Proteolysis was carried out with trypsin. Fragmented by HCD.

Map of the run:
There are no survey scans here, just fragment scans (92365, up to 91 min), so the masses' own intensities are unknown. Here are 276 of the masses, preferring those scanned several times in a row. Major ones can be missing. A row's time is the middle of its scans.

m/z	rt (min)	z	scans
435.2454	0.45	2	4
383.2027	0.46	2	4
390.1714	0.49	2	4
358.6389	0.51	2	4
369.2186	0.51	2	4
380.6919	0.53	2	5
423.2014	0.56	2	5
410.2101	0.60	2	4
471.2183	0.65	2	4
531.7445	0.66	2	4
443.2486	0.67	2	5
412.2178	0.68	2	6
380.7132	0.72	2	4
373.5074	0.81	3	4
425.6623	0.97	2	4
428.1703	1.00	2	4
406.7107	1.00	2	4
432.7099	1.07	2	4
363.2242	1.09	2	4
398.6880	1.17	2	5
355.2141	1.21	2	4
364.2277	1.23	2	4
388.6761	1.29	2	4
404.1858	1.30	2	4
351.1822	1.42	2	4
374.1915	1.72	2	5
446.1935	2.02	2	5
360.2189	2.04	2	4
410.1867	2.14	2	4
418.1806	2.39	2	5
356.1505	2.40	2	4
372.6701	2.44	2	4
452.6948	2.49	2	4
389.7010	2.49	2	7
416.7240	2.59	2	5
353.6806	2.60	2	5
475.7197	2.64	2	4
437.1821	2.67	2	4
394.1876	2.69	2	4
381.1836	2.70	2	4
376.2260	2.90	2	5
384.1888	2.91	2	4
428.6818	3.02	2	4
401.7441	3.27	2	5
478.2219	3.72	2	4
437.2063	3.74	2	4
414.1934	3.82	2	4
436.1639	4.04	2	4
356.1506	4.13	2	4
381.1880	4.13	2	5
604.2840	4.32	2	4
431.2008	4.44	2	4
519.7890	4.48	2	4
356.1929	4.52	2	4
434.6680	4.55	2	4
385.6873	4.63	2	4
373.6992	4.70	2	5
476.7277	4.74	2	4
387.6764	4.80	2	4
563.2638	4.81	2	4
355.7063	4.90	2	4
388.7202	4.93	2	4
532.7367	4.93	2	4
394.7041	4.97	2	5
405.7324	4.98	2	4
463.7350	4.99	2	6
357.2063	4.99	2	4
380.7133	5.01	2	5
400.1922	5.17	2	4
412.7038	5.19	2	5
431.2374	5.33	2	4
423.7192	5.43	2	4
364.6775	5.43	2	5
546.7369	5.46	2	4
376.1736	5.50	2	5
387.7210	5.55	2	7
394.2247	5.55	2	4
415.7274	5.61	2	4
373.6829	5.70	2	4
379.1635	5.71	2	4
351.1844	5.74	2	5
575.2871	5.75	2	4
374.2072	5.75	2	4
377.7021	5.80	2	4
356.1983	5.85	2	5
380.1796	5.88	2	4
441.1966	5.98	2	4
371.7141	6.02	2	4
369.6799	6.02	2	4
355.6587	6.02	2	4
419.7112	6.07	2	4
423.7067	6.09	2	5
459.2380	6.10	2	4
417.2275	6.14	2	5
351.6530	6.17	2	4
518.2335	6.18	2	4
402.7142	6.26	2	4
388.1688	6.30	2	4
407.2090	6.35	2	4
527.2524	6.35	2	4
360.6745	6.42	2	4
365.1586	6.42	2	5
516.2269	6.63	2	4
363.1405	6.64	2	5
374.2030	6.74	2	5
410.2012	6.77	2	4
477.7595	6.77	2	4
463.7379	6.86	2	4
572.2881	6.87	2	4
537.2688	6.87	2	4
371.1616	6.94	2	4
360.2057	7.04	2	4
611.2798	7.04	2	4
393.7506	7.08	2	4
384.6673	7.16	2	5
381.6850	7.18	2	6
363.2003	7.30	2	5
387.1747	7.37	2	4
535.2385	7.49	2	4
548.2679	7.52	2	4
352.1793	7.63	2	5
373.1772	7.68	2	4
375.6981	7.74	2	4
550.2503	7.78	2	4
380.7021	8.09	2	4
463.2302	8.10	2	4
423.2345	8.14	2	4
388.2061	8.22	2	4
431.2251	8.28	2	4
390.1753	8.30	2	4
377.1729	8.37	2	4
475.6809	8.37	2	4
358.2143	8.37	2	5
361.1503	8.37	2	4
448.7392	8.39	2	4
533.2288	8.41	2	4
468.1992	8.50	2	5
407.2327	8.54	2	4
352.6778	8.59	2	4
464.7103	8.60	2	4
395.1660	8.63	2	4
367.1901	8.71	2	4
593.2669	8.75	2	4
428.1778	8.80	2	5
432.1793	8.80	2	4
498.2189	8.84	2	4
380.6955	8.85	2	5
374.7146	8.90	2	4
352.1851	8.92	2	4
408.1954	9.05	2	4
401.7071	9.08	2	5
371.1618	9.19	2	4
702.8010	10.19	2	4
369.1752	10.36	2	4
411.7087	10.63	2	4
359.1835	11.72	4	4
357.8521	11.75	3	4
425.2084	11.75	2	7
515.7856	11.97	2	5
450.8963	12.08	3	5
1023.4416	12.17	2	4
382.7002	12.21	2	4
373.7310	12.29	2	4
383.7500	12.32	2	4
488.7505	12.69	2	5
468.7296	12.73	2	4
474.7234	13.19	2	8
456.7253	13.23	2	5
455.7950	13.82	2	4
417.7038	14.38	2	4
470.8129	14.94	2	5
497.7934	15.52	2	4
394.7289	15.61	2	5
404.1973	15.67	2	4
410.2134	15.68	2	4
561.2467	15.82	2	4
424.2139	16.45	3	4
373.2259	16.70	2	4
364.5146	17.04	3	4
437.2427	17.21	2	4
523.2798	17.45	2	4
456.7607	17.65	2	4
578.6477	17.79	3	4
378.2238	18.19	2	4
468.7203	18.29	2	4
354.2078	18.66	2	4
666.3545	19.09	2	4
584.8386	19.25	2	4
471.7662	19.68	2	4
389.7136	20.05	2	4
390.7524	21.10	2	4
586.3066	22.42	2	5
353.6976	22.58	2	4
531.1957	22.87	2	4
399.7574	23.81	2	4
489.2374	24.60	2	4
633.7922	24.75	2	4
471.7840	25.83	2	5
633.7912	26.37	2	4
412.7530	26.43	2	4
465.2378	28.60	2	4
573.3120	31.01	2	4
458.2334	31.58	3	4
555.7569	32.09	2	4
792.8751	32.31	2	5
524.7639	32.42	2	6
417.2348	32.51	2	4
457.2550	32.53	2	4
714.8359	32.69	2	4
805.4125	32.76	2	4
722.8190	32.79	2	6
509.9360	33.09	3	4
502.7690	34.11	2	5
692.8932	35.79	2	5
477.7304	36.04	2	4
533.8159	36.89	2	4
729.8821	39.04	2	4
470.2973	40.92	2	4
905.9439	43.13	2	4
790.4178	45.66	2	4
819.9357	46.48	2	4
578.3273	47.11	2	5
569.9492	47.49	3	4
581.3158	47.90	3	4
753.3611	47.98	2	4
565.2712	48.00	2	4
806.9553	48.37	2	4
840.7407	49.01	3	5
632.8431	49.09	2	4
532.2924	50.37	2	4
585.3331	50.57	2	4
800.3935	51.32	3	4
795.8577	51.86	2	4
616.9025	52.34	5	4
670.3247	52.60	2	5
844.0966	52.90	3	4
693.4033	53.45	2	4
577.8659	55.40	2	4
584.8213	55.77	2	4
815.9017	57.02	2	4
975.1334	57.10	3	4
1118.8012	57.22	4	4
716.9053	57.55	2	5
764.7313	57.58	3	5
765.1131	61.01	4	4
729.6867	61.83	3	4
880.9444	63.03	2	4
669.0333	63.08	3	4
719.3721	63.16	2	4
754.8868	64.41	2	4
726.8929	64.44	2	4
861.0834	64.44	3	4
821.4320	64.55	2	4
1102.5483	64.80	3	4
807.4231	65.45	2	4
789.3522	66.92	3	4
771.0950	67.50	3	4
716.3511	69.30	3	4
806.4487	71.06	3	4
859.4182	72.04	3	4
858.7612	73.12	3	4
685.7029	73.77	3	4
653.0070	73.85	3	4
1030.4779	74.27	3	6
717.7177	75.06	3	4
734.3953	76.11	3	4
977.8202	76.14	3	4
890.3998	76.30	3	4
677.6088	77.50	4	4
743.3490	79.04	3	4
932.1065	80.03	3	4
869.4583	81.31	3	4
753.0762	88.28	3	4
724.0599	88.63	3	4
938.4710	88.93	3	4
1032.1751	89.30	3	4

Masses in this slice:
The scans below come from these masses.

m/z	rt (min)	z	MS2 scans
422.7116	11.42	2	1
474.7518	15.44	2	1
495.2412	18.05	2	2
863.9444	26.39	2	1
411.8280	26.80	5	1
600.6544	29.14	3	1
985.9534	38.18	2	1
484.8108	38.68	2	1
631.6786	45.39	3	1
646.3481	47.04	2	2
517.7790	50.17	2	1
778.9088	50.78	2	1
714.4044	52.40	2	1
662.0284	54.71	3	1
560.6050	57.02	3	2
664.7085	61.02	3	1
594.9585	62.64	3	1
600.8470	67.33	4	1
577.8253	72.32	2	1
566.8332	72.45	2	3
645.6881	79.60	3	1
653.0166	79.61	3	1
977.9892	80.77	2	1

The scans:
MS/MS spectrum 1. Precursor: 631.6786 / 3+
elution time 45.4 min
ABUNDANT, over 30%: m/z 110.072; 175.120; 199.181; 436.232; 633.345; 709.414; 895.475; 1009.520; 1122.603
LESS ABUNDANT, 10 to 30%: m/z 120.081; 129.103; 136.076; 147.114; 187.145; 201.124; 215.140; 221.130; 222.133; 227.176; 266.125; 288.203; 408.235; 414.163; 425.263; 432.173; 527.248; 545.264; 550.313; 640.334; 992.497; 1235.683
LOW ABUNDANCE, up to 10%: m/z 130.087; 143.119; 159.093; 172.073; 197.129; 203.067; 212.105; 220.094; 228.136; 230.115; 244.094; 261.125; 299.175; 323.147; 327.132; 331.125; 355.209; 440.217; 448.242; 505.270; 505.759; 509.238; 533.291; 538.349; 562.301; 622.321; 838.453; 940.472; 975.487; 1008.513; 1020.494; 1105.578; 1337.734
Assigned peaks: 175.120 = y1 | 288.203 = y2 | 425.263 = y3 | 538.349 = y4 | 709.414 = y6 | 355.209 = y6^2+ | 838.453 = y7 | 895.475 = y8 | 448.242 = y8^2+ | 1009.520 = y9 | 505.270 = y9^2+ | 1122.603 = y10 | 1235.683 = y11 | 227.176 = b2 | 408.235 = y3-17 | 992.497 = y9-17 | 1105.578 = y10-17 | 640.334 = b6-18 | 199.181 = a2 | 172.073 = NG internal | 187.145 = TL-28 internal | 197.129 = TL-18 internal | 201.124 = LS internal | 203.067 = SN(deam) internal | 212.105 = QT-18 internal | 215.140 = TL internal | 228.136 = LN internal | 230.115 = QT internal | 244.094 = N(deam)Q internal | 331.125 = SN(deam)Q internal | 432.173 = SN(deam)QT internal | 110.072 = imm(H)
ID: LLSN(deam)QTLLNGEGNLHIR - 70%; or LLSNQ(deam)TLLNGEGNLHIR - 15%

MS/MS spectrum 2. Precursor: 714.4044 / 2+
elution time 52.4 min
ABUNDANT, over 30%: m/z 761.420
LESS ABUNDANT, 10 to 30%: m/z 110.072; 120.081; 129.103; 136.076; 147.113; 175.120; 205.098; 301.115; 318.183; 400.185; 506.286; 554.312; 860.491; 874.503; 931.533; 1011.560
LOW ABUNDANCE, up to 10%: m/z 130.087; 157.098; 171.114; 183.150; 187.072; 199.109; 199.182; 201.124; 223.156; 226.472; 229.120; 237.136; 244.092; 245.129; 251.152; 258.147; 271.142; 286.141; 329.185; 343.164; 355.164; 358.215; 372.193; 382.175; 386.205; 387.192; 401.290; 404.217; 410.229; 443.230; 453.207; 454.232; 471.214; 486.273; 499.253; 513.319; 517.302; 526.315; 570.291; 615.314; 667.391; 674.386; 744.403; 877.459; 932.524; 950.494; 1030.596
Assigned peaks: 175.120 = y1 | 401.290 = y3 | 674.386 = y6 | 761.420 = y7 | 874.503 = y8 | 1011.560 = y9 | 506.286 = y9^2+ | 205.098 = b2 | 318.183 = b3 | 554.312 = b5 | 667.391 = b6 | 329.185 = y6-17^2+ | 526.315 = a5 | 171.114 = GL internal | 201.124 = IS internal | 223.156 = HI-28 internal | 229.120 = DL internal | 237.136 = VH internal | 251.152 = HI internal | 286.141 = GDL internal | 387.192 = TGDL internal | 110.072 = imm(H) | 120.081 = imm(F)
ID: FGLVHISTGDLLR - 99%

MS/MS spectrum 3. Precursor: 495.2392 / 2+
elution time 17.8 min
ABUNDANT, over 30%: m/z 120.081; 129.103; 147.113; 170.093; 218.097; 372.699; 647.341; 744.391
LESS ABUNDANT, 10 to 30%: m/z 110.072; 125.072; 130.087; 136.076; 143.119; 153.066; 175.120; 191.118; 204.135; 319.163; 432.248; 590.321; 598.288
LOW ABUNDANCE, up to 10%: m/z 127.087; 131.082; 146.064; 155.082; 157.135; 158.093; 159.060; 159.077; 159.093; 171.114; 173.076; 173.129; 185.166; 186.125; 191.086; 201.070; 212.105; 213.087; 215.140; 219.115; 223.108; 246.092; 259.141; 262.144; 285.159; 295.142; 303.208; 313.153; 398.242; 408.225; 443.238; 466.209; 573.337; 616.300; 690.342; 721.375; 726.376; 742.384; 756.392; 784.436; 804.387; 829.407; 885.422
Assigned peaks: 147.113 = y1 | 262.144 = y2 | 319.163 = y3 | 432.248 = y4 | 590.321 = y6 | 647.341 = y7 | 744.391 = y8 | 372.699 = y8^2+ | 246.092 = b2 | 129.103 = y1-18 | 130.087 = y1-17 | 726.376 = y8-18 | 218.097 = a2 | 212.105 = PGG internal | 313.153 = PGGT internal
ID: NMPGGTLGDK - 99%

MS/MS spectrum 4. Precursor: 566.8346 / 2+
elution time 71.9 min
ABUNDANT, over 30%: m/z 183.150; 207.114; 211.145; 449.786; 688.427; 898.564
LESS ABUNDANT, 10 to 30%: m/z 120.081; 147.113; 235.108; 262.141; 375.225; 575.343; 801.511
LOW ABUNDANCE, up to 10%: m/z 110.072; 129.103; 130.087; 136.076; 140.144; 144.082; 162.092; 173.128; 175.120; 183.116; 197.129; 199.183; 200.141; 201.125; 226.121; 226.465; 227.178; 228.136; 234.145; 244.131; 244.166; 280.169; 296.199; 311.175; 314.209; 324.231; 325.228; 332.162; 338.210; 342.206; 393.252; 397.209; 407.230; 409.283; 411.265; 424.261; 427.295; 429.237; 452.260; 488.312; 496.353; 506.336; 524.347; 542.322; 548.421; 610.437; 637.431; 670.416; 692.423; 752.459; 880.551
Assigned peaks: 147.113 = y1 | 262.141 = y2 | 375.225 = y3 | 488.312 = y4 | 575.343 = y5 | 688.427 = y6 | 801.511 = y7 | 898.564 = y8 | 449.786 = y8^2+ | 235.108 = b2 | 332.162 = b3 | 129.103 = y1-18 | 130.087 = y1-17 | 244.131 = y2-18 | 670.416 = y6-18 | 880.551 = y8-18 | 207.114 = a2 | 173.128 = LS-28 internal | 183.150 = PL-28 internal | 199.183 = LL-28 internal | 201.125 = LS internal | 211.145 = PL internal | 227.178 = LL internal | 296.199 = LLS-18 internal | 314.209 = LLS internal | 324.231 = PLL internal | 342.206 = LID internal | 411.265 = PLLS internal | 427.295 = LLSL internal | 429.237 = SLID internal | 524.347 = PLLSL internal | 637.431 = PLLSLI internal | 120.081 = imm(F)
ID: SFPLLSLIDK - 50%; or SFPLLSLLDK - 50%
Leucine and isoleucine cannot be told apart here.

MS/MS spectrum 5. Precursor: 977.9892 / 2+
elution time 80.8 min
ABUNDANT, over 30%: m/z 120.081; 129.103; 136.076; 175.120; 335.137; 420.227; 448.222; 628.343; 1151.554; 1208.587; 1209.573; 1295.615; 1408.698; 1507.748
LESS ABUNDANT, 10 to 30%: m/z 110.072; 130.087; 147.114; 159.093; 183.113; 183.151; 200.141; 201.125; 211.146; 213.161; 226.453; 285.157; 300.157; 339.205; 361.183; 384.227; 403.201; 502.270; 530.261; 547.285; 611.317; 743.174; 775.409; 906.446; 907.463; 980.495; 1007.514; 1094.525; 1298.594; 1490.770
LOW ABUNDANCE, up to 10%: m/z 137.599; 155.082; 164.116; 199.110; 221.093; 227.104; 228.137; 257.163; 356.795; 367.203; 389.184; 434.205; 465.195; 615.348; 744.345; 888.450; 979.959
Assigned peaks: 175.120 = y1 | 361.183 = y3 | 628.343 = y6 | 775.409 = y7 | 906.446 = y8 | 1007.514 = y9 | 1094.525 = y10 | 1151.554 = y11 | 1208.587 = y12 | 1295.615 = y13 | 1408.698 = y14 | 1507.748 = y15 | 221.093 = b2 | 335.137 = b3 | 448.222 = b4 | 547.285 = b5 | 611.317 = y6-17 | 888.450 = y8-18 | 530.261 = b5-17 | 420.227 = a4 | 155.082 = PG internal | 183.113 = LS-18 internal | 200.141 = NI-28 internal | 201.125 = LS internal | 213.161 = IV internal | 228.137 = NI internal | 285.157 = GNI internal | 300.157 = IAD internal | 339.205 = PGIA internal | 384.227 = GNIV internal | 120.081 = imm(F) | 136.076 = imm(Y)
ID: YGNIVLSGGSTMFPGIADR - 99%

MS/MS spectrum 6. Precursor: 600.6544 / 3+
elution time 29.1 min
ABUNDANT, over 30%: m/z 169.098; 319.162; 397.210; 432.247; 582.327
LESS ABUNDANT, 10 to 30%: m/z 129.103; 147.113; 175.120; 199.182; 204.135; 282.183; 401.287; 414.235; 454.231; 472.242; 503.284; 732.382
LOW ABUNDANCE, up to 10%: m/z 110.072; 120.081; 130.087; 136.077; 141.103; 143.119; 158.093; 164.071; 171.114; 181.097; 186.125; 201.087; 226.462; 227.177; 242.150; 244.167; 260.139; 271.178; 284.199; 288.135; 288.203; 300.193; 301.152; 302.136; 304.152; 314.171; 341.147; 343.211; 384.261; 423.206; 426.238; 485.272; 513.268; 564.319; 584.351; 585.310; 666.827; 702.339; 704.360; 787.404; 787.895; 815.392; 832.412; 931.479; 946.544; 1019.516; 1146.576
Assigned peaks: 147.113 = y1 | 704.360 = y6 | 832.412 = y7 | 931.479 = y8 | 1146.576 = y10 | 666.827 = y12^2+ | 702.339 = y13^2+ | 787.404 = y15^2+ | 227.177 = b2 | 284.199 = b3 | 129.103 = y1-18 | 130.087 = y1-17 | 815.392 = y7-17 | 199.182 = a2
ID: LLGLAGETNVQGEDQKK - 90%

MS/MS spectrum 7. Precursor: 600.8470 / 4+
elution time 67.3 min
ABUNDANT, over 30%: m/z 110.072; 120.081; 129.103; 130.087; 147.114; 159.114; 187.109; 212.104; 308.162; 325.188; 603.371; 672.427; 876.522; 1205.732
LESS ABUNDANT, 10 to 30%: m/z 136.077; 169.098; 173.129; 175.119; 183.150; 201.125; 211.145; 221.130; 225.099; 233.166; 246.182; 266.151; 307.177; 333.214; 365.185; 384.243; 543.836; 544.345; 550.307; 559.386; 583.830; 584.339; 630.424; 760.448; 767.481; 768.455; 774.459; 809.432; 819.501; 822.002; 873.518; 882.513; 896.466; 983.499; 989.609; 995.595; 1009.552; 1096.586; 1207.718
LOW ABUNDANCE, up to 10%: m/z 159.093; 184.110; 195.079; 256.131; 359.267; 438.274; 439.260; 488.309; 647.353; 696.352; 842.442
Assigned peaks: 147.114 = y1 | 246.182 = y2 | 333.214 = y3 | 559.386 = y5 | 630.424 = y6 | 767.481 = y7 | 384.243 = y7^2+ | 882.513 = y8 | 995.595 = y9 | 1205.732 = y11 | 603.371 = y11^2+ | 822.002 = y15^2+ | 187.109 = b2 | 129.103 = y1-18 | 130.087 = y1-17 | 169.098 = b2-18 | 256.131 = b3-18 | 159.114 = a2 | 325.188 = PNL internal | 438.274 = PNLL internal | 439.260 = PLLD internal | 647.353 = PLLDHA internal | 110.072 = imm(H) | 120.081 = imm(F)
ID: VSSLFSHPNLLPLLDHAIISVK - 99%

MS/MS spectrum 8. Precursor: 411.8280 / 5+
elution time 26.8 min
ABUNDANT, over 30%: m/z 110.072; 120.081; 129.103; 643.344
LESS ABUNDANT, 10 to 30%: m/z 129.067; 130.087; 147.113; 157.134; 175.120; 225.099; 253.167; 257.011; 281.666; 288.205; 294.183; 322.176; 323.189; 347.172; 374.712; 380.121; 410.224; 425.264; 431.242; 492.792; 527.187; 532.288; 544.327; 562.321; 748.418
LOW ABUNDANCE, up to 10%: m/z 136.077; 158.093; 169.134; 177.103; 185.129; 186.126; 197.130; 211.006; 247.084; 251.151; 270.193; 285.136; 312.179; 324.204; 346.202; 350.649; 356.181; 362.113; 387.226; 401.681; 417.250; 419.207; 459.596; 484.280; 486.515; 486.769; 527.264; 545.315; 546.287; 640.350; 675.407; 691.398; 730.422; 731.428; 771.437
Assigned peaks: 175.120 = y1 | 288.205 = y2 | 417.250 = y3 | 546.287 = y4 | 643.344 = y5 | 322.176 = y5^2+ | 771.437 = y6 | 484.280 = y8^2+ | 323.189 = y8^3+ | 459.596 = y12^3+ | 270.193 = b2 | 532.288 = b4 | 158.093 = y1-17 | 253.167 = b2-17 | 419.207 = RFD internal | 110.072 = imm(H) | 120.081 = imm(F)
ID: LRFDFSHGKPVKPEELR - 99%
Probably co-isolated: AGFIHFK (2+, m/z 410.23): 129.067 = b2 | 147.113 = y1 | 294.183 = y2 | 431.242 = y3 | 544.327 = y4 | 691.398 = y5 | 748.418 = y6

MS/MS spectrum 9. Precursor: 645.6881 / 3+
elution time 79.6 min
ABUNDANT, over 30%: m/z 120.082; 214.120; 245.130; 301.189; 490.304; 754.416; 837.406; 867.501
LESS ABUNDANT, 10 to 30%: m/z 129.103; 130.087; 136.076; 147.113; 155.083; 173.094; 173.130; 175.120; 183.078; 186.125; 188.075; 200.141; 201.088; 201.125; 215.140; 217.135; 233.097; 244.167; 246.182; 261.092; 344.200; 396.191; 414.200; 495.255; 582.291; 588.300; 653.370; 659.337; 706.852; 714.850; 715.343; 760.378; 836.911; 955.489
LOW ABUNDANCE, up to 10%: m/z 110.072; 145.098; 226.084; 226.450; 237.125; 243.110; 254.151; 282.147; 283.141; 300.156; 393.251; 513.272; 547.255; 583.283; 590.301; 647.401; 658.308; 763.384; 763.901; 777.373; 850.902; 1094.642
Assigned peaks: 147.113 = y1 | 246.182 = y2 | 393.251 = y3 | 490.304 = y4 | 653.370 = y5 | 754.416 = y6 | 867.501 = y7 | 201.088 = b2 | 300.156 = b3 | 414.200 = b4 | 513.272 = b5 | 955.489 = b9 | 129.103 = y1-18 | 130.087 = y1-17 | 183.078 = b2-18 | 282.147 = b3-18 | 396.191 = b4-18 | 495.255 = b5-18 | 582.291 = b6-18 | 173.094 = a2 | 173.130 = SL-28 internal | 186.125 = VN-28 internal | 201.125 = SL internal | 214.120 = VN internal | 215.140 = LT internal | 217.135 = PF-28 internal | 243.110 = QN internal | 245.130 = PF internal | 344.200 = PFV internal | 120.082 = imm(F) | 136.076 = imm(Y)
ID: EAVNVSLQNLLTYPFVK - 99%

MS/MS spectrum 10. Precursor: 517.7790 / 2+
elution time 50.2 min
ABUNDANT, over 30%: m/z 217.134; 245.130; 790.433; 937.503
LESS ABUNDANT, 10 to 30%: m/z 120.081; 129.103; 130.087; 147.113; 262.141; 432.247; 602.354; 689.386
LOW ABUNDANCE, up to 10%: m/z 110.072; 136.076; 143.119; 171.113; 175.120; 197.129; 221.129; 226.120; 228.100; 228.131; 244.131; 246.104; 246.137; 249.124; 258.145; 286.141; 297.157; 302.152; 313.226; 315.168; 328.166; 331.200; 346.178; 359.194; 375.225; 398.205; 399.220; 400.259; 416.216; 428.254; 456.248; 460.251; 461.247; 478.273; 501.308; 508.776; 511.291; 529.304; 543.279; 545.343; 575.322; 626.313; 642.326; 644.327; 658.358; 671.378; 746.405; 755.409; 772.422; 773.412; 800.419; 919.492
Assigned peaks: 147.113 = y1 | 262.141 = y2 | 375.225 = y3 | 432.247 = y4 | 602.354 = y6 | 689.386 = y7 | 790.433 = y8 | 937.503 = y9 | 245.130 = b2 | 346.178 = b3 | 129.103 = y1-18 | 130.087 = y1-17 | 244.131 = y2-18 | 671.378 = y7-18 | 772.422 = y8-18 | 919.492 = y9-18 | 460.251 = y9-18^2+ | 328.166 = b3-18 | 642.326 = b7-18 | 755.409 = b8-18 | 217.134 = a2 | 508.776 = parent-18^2+ | 143.119 = GL-28 internal | 171.113 = GL internal | 221.129 = FT-28 internal | 249.124 = FT internal | 258.145 = SGL internal | 286.141 = GLD internal | 315.168 = SGLG internal | 359.194 = TSGL internal | 120.081 = imm(F)
ID: PFTSGLGLDK - 99%

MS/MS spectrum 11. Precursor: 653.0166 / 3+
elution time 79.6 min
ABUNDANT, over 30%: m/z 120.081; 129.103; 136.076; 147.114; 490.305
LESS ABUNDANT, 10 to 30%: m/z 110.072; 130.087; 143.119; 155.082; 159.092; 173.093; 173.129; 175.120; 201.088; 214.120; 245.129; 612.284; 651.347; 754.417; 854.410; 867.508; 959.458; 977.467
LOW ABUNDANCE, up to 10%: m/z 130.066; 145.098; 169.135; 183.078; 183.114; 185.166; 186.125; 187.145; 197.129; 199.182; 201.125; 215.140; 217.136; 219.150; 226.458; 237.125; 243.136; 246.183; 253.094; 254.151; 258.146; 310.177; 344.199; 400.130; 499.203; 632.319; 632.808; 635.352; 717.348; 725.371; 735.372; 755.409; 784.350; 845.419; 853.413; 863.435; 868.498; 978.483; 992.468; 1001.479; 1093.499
Compared with scan 9, the neutral mass is about 21.99 Da heavier. Recurring here: scan 9's y1, y2, y4, y6 and y7. Moved by the same mass: scan 9's b9 to 977.467.
Assigned peaks: 147.114 = y1 | 246.183 = y2 | 197.129 = y3^2+ | 490.305 = y4 | 754.417 = y6 | 867.508 = y7 | 735.372 = b7 | 863.435 = b8 | 977.467 = b9 | 129.103 = y1-18 | 130.087 = y1-17 | 717.348 = b7-18 | 845.419 = b8-18 | 959.458 = b9-18 | 173.129 = SL-28 internal | 183.114 = SL-18 internal | 186.125 = VN-28 internal | 187.145 = LT-28 internal | 201.125 = SL internal | 214.120 = VN internal | 215.140 = LT internal | 217.136 = PF-28 internal | 245.129 = PF internal | 344.199 = PFV internal | 120.081 = imm(F) | 136.076 = imm(Y)
ID: EAVNVSLQNLLTYPFVK plus a sodium ion in place of a proton (+21.982 Da), site not determined - 90%

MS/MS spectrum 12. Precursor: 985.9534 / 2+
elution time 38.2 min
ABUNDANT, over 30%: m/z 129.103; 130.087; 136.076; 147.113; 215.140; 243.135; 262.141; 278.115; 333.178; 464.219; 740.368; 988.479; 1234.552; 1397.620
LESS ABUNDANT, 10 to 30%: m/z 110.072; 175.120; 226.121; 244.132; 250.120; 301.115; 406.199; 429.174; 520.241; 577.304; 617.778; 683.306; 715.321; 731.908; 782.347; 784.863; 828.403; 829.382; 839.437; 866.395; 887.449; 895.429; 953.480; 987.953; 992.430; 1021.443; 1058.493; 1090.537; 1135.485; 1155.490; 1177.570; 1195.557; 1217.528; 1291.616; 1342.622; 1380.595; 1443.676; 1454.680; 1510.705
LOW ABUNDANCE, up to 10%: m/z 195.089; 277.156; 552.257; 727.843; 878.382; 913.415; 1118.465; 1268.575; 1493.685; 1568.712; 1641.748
Assigned peaks: 175.120 = y1 | 782.347 = y7 | 895.429 = y8 | 1058.493 = y9 | 1195.557 = y10 | 1342.622 = y11 | 1443.676 = y12 | 301.115 = b3 | 429.174 = b4 | 913.415 = b8 | 110.072 = imm(H) | 136.076 = imm(Y)
ID: DGQQVTFHYIGYNESGR - 99%

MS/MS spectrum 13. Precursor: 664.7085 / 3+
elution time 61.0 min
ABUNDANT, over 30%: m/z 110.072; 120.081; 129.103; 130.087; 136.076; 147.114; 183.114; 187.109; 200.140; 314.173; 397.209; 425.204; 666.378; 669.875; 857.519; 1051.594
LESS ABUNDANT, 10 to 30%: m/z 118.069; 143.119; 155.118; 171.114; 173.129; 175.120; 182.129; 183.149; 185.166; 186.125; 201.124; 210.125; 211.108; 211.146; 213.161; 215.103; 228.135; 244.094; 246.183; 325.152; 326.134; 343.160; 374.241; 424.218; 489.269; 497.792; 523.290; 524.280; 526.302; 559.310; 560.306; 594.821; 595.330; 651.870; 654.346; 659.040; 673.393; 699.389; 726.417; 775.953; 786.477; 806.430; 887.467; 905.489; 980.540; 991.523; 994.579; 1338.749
Assigned peaks: 147.114 = y1 | 246.183 = y2 | 374.241 = y3 | 489.269 = y4 | 560.306 = y5 | 673.393 = y6 | 786.477 = y7 | 857.519 = y8 | 994.579 = y9 | 497.792 = y9^2+ | 1051.594 = y10 | 526.302 = y10^2+ | 1338.749 = y13 | 669.875 = y13^2+ | 726.417 = y14^2+ | 775.953 = y15^2+ | 228.135 = b2 | 343.160 = b3 | 129.103 = y1-18 | 130.087 = y1-17 | 210.125 = b2-18 | 211.108 = b2-17 | 325.152 = b3-18 | 326.134 = b3-17 | 424.218 = b4-18 | 425.204 = b4-17 | 523.290 = b5-18 | 524.280 = b5-17 | 980.540 = b10-18 | 559.310 = b11-18^2+ | 594.821 = b12-18^2+ | 200.140 = a2 | 659.040 = parent-17^3+ | 173.129 = IS-28 internal | 183.114 = IS-18 internal | 185.166 = VI-28 internal | 187.109 = VD-28 internal | 201.124 = IS internal | 213.161 = VI internal | 215.103 = VD internal | 244.094 = DQ internal | 314.173 = VDV internal | 110.072 = imm(H)
ID: QVDVVISTVGHALLADQVK - 99%

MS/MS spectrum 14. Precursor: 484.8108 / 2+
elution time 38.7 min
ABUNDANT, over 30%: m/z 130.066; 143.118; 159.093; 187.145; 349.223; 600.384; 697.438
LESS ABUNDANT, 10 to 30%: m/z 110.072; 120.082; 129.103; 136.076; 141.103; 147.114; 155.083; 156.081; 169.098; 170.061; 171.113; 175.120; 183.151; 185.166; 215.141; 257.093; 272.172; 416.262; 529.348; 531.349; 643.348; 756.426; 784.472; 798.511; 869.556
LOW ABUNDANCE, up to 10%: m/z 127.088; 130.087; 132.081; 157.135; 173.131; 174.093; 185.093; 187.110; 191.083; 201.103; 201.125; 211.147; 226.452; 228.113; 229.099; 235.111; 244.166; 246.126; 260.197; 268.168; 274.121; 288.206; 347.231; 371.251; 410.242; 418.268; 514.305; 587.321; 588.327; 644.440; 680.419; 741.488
Assigned peaks: 147.114 = y1 | 260.197 = y2 | 347.231 = y3 | 418.268 = y4 | 531.349 = y5 | 644.440 = y6 | 741.488 = y7 | 371.251 = y7^2+ | 798.511 = y8 | 869.556 = y9 | 171.113 = b2 | 129.103 = y1-18 | 130.087 = y1-17 | 143.118 = a2
ID: VAGPILASLK - 99%

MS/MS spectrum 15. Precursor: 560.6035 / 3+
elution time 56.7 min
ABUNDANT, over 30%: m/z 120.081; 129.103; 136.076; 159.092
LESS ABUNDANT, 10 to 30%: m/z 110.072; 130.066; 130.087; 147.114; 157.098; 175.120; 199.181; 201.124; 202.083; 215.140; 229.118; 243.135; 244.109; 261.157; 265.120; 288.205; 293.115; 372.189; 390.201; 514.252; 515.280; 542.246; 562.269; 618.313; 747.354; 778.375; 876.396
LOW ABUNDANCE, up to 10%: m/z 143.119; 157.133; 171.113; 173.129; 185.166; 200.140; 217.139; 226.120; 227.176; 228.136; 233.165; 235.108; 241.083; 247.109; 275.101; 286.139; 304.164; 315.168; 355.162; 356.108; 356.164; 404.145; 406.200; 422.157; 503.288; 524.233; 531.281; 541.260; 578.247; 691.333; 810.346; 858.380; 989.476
Assigned peaks: 147.114 = y1 | 261.157 = y2 | 390.201 = y3 | 503.288 = y4 | 618.313 = y5 | 747.354 = y6 | 876.396 = y7 | 989.476 = y8 | 157.098 = b2 | 286.139 = b3 | 578.247 = b5 | 691.333 = b6 | 130.087 = y1-17 | 372.189 = y3-18 | 858.380 = y7-18 | 129.103 = a2 | 404.145 = EYE-18 internal | 406.200 = YEL internal | 422.157 = EYE internal | 136.076 = imm(Y)
ID: GVEYELIEEDLQ(deam)NK - 85%; or GVEYELIEEDLQN(deam)K - 15%
Too few site-determining ions to place the modification firmly.

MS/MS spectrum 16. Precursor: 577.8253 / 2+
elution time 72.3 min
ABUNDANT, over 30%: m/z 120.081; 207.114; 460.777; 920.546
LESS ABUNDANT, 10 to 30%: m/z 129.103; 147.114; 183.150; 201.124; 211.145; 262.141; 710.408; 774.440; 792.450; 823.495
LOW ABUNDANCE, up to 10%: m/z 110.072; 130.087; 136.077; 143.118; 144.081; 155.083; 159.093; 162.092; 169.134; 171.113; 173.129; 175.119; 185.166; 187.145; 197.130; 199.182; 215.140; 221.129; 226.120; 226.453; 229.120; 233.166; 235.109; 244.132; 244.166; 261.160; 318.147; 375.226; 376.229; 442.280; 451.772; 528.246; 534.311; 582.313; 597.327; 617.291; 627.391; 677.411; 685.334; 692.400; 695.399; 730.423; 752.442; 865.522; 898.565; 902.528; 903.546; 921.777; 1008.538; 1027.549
Assigned peaks: none made
ID: unassigned

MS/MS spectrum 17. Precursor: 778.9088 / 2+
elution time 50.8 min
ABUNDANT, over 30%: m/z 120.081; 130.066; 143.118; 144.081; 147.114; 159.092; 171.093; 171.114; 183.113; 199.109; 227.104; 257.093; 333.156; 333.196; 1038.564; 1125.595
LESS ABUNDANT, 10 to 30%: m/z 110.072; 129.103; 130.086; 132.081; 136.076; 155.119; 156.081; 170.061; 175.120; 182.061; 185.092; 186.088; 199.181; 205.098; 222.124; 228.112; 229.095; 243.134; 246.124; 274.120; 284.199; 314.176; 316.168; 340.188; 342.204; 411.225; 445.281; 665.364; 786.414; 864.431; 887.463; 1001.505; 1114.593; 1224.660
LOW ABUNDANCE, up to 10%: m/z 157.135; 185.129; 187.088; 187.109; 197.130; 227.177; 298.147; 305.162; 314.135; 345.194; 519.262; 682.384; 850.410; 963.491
Assigned peaks: 147.114 = y1 | 445.281 = y4 | 665.364 = y6 | 1038.564 = y9 | 1125.595 = y10 | 1224.660 = y11 | 205.098 = b2 | 333.156 = b3 | 519.262 = b5 | 129.103 = y1-18 | 130.086 = y1-17 | 187.088 = b2-18 | 305.162 = a3 | 120.081 = imm(F) | 136.076 = imm(Y)
ID: FGQVSPYLGYNALK - 99%
Probably co-isolated: LLDVLNTPSEAVQR (2+, m/z 777.93): 175.120 = y1 | 227.177 = b2 | 342.204 = b3 | 786.414 = y7 | 887.463 = y8 | 1001.505 = y9 | 1114.593 = y10

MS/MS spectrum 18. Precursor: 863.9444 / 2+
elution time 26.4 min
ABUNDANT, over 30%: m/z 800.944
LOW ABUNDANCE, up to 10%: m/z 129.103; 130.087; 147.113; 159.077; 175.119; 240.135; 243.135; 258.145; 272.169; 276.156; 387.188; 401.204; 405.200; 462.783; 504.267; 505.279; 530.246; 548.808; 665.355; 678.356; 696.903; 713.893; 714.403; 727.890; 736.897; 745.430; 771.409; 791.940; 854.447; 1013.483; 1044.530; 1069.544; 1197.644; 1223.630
Assigned peaks: 147.113 = y1 | 276.156 = y2 | 405.200 = y3 | 504.267 = y4 | 714.403 = y6 | 1069.544 = y9 | 1197.644 = y10 | 159.077 = b2 | 401.204 = b4 | 530.246 = b5 | 1013.483 = b9 | 1223.630 = b11 | 129.103 = y1-18 | 130.087 = y1-17 | 258.145 = y2-18 | 387.188 = y3-18
ID: SALEEKPEEPIVEEK - 75%

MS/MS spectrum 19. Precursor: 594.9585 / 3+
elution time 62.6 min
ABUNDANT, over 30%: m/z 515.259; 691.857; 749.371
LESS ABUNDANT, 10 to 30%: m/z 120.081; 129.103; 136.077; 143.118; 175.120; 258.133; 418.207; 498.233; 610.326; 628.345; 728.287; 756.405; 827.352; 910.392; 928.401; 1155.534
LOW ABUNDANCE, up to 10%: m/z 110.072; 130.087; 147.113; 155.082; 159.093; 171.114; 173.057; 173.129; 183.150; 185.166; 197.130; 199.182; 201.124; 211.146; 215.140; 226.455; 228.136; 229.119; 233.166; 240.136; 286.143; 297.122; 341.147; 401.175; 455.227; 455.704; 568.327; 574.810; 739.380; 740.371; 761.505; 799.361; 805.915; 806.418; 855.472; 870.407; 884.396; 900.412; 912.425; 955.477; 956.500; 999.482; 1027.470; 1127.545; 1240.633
Assigned peaks: none made
ID: unidentified

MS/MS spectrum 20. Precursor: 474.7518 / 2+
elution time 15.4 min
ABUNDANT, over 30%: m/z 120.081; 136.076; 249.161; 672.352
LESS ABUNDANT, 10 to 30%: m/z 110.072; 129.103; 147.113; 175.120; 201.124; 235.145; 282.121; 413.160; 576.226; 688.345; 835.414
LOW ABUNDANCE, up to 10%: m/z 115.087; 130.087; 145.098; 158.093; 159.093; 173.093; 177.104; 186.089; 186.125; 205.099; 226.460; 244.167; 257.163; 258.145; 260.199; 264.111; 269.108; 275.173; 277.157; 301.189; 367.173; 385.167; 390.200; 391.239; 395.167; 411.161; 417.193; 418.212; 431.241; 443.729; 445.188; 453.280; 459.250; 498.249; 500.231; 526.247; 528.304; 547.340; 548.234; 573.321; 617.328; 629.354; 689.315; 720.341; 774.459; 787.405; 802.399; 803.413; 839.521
Assigned peaks: 147.113 = y1 | 260.199 = y2 | 391.239 = y3 | 528.304 = y4 | 672.352 = y6 | 835.414 = y7 | 418.212 = y7^2+ | 277.157 = b2 | 689.315 = b6 | 802.399 = b7 | 129.103 = y1-18 | 130.087 = y1-17 | 249.161 = a2 | 264.111 = GSH-18 internal | 269.108 = HM internal | 282.121 = GSH internal | 413.160 = GSHM internal | 445.188 = YGSH internal | 110.072 = imm(H) | 136.076 = imm(Y)
ID: LYGSHMIK - 98%

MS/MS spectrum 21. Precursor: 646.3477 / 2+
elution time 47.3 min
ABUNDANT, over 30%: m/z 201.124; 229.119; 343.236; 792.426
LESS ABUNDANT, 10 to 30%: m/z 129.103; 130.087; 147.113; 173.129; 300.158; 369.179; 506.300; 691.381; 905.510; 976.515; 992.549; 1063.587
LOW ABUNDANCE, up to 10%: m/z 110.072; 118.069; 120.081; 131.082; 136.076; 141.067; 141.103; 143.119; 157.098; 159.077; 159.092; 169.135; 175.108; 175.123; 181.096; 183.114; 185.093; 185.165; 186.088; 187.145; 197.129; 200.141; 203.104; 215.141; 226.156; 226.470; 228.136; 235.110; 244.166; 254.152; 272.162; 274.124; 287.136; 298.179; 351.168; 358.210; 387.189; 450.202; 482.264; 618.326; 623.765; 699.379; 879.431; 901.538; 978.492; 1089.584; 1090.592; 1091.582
Assigned peaks: 147.113 = y1 | 343.236 = y3 | 506.300 = y4 | 691.381 = y6 | 792.426 = y7 | 905.510 = y8 | 992.549 = y9 | 1063.587 = y10 | 229.119 = b2 | 300.158 = b3 | 387.189 = b4 | 129.103 = y1-18 | 130.087 = y1-17 | 369.179 = b4-18 | 482.264 = b5-18 | 201.124 = a2 | 272.162 = a3 | 131.082 = AS-28 internal | 141.067 = AS-18 internal | 159.077 = AS internal | 169.135 = PV-28 internal | 186.088 = GQ internal | 187.145 = IT-28 internal | 197.129 = PV internal | 215.141 = IT internal | 287.136 = TGQ internal | 450.202 = TGQY internal | 136.076 = imm(Y)
ID: DLASITGQYPVK - 99%

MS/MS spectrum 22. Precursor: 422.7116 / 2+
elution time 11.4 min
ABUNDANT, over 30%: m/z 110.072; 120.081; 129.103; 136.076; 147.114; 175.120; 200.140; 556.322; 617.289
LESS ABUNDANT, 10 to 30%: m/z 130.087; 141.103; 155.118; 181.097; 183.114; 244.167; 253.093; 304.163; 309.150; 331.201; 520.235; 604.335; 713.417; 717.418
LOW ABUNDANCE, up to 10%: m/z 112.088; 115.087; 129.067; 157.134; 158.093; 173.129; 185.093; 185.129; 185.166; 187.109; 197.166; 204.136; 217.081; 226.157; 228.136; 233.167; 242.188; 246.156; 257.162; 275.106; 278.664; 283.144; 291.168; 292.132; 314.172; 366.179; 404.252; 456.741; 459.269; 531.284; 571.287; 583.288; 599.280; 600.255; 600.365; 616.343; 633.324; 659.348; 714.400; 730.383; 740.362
Assigned peaks: 175.120 = y1 | 304.163 = y2 | 520.235 = y4 | 617.289 = y5 | 309.150 = y5^2+ | 730.383 = y6 | 228.136 = b2 | 158.093 = y1-17 | 599.280 = y5-18 | 200.140 = a2 | 112.088 = imm(R-17)
ID: NLPSEER - 80%

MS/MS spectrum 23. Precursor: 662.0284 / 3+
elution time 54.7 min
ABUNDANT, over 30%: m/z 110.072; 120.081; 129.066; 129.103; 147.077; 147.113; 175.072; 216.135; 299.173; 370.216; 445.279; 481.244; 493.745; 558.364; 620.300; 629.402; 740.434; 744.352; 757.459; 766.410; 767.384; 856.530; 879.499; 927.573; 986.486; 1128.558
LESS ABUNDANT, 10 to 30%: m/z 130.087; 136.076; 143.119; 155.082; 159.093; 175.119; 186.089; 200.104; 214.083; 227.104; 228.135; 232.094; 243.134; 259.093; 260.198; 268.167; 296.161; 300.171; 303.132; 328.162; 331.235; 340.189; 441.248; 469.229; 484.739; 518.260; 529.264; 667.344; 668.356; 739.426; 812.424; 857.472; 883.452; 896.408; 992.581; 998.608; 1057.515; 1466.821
Assigned peaks: 147.113 = y1 | 260.198 = y2 | 331.235 = y3 | 445.279 = y4 | 558.364 = y5 | 629.402 = y6 | 757.459 = y7 | 856.530 = y8 | 927.573 = y9 | 998.608 = y10 | 1466.821 = y14 | 175.072 = b2 | 232.094 = b3 | 303.132 = b4 | 518.260 = b6 | 744.352 = b8 | 986.486 = b10 | 493.745 = b10^2+ | 1057.515 = b11 | 529.264 = b11^2+ | 1128.558 = b12 | 129.103 = y1-18 | 130.087 = y1-17 | 740.434 = y7-17 | 214.083 = b3-18 | 484.739 = b10-18^2+ | 147.077 = a2 | 129.066 = GA internal | 186.089 = NA internal | 200.104 = QA internal | 216.135 = SK internal | 227.104 = PE internal | 228.135 = VQ internal | 243.134 = EI internal | 299.173 = AVQ internal | 340.189 = PEI internal | 469.229 = PEIE internal
ID: SSGASKPEIEAAVQALNALK - 99%

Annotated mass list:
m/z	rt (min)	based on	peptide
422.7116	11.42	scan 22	NLPSEER (uncertain)
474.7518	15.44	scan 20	LYGSHMIK
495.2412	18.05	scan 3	NMPGGTLGDK
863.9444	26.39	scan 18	SALEEKPEEPIVEEK (uncertain)
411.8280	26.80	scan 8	LRFDFSHGKPVKPEELR
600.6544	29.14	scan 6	LLGLAGETNVQGEDQKK
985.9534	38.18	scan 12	DGQQVTFHYIGYNESGR
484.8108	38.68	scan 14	VAGPILASLK
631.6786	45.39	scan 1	LLSN(deam)QTLLNGEGNLHIR (uncertain)
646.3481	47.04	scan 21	DLASITGQYPVK
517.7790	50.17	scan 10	PFTSGLGLDK
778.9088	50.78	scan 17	FGQVSPYLGYNALK
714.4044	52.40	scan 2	FGLVHISTGDLLR
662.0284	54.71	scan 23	SSGASKPEIEAAVQALNALK
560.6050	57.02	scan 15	GVEYELIEEDLQ(deam)NK (site uncertain)
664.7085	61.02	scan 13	QVDVVISTVGHALLADQVK
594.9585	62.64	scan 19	unknown
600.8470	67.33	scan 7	VSSLFSHPNLLPLLDHAIISVK
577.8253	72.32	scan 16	unknown
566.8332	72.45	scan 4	SFPLLSLIDK (I or L uncertain)
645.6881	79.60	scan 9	EAVNVSLQNLLTYPFVK
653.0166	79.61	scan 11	EAVNVSLQNLLTYPFVK, carrying a sodium ion in place of a proton (+21.982 Da) at an undetermined site
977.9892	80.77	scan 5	YGNIVLSGGSTMFPGIADR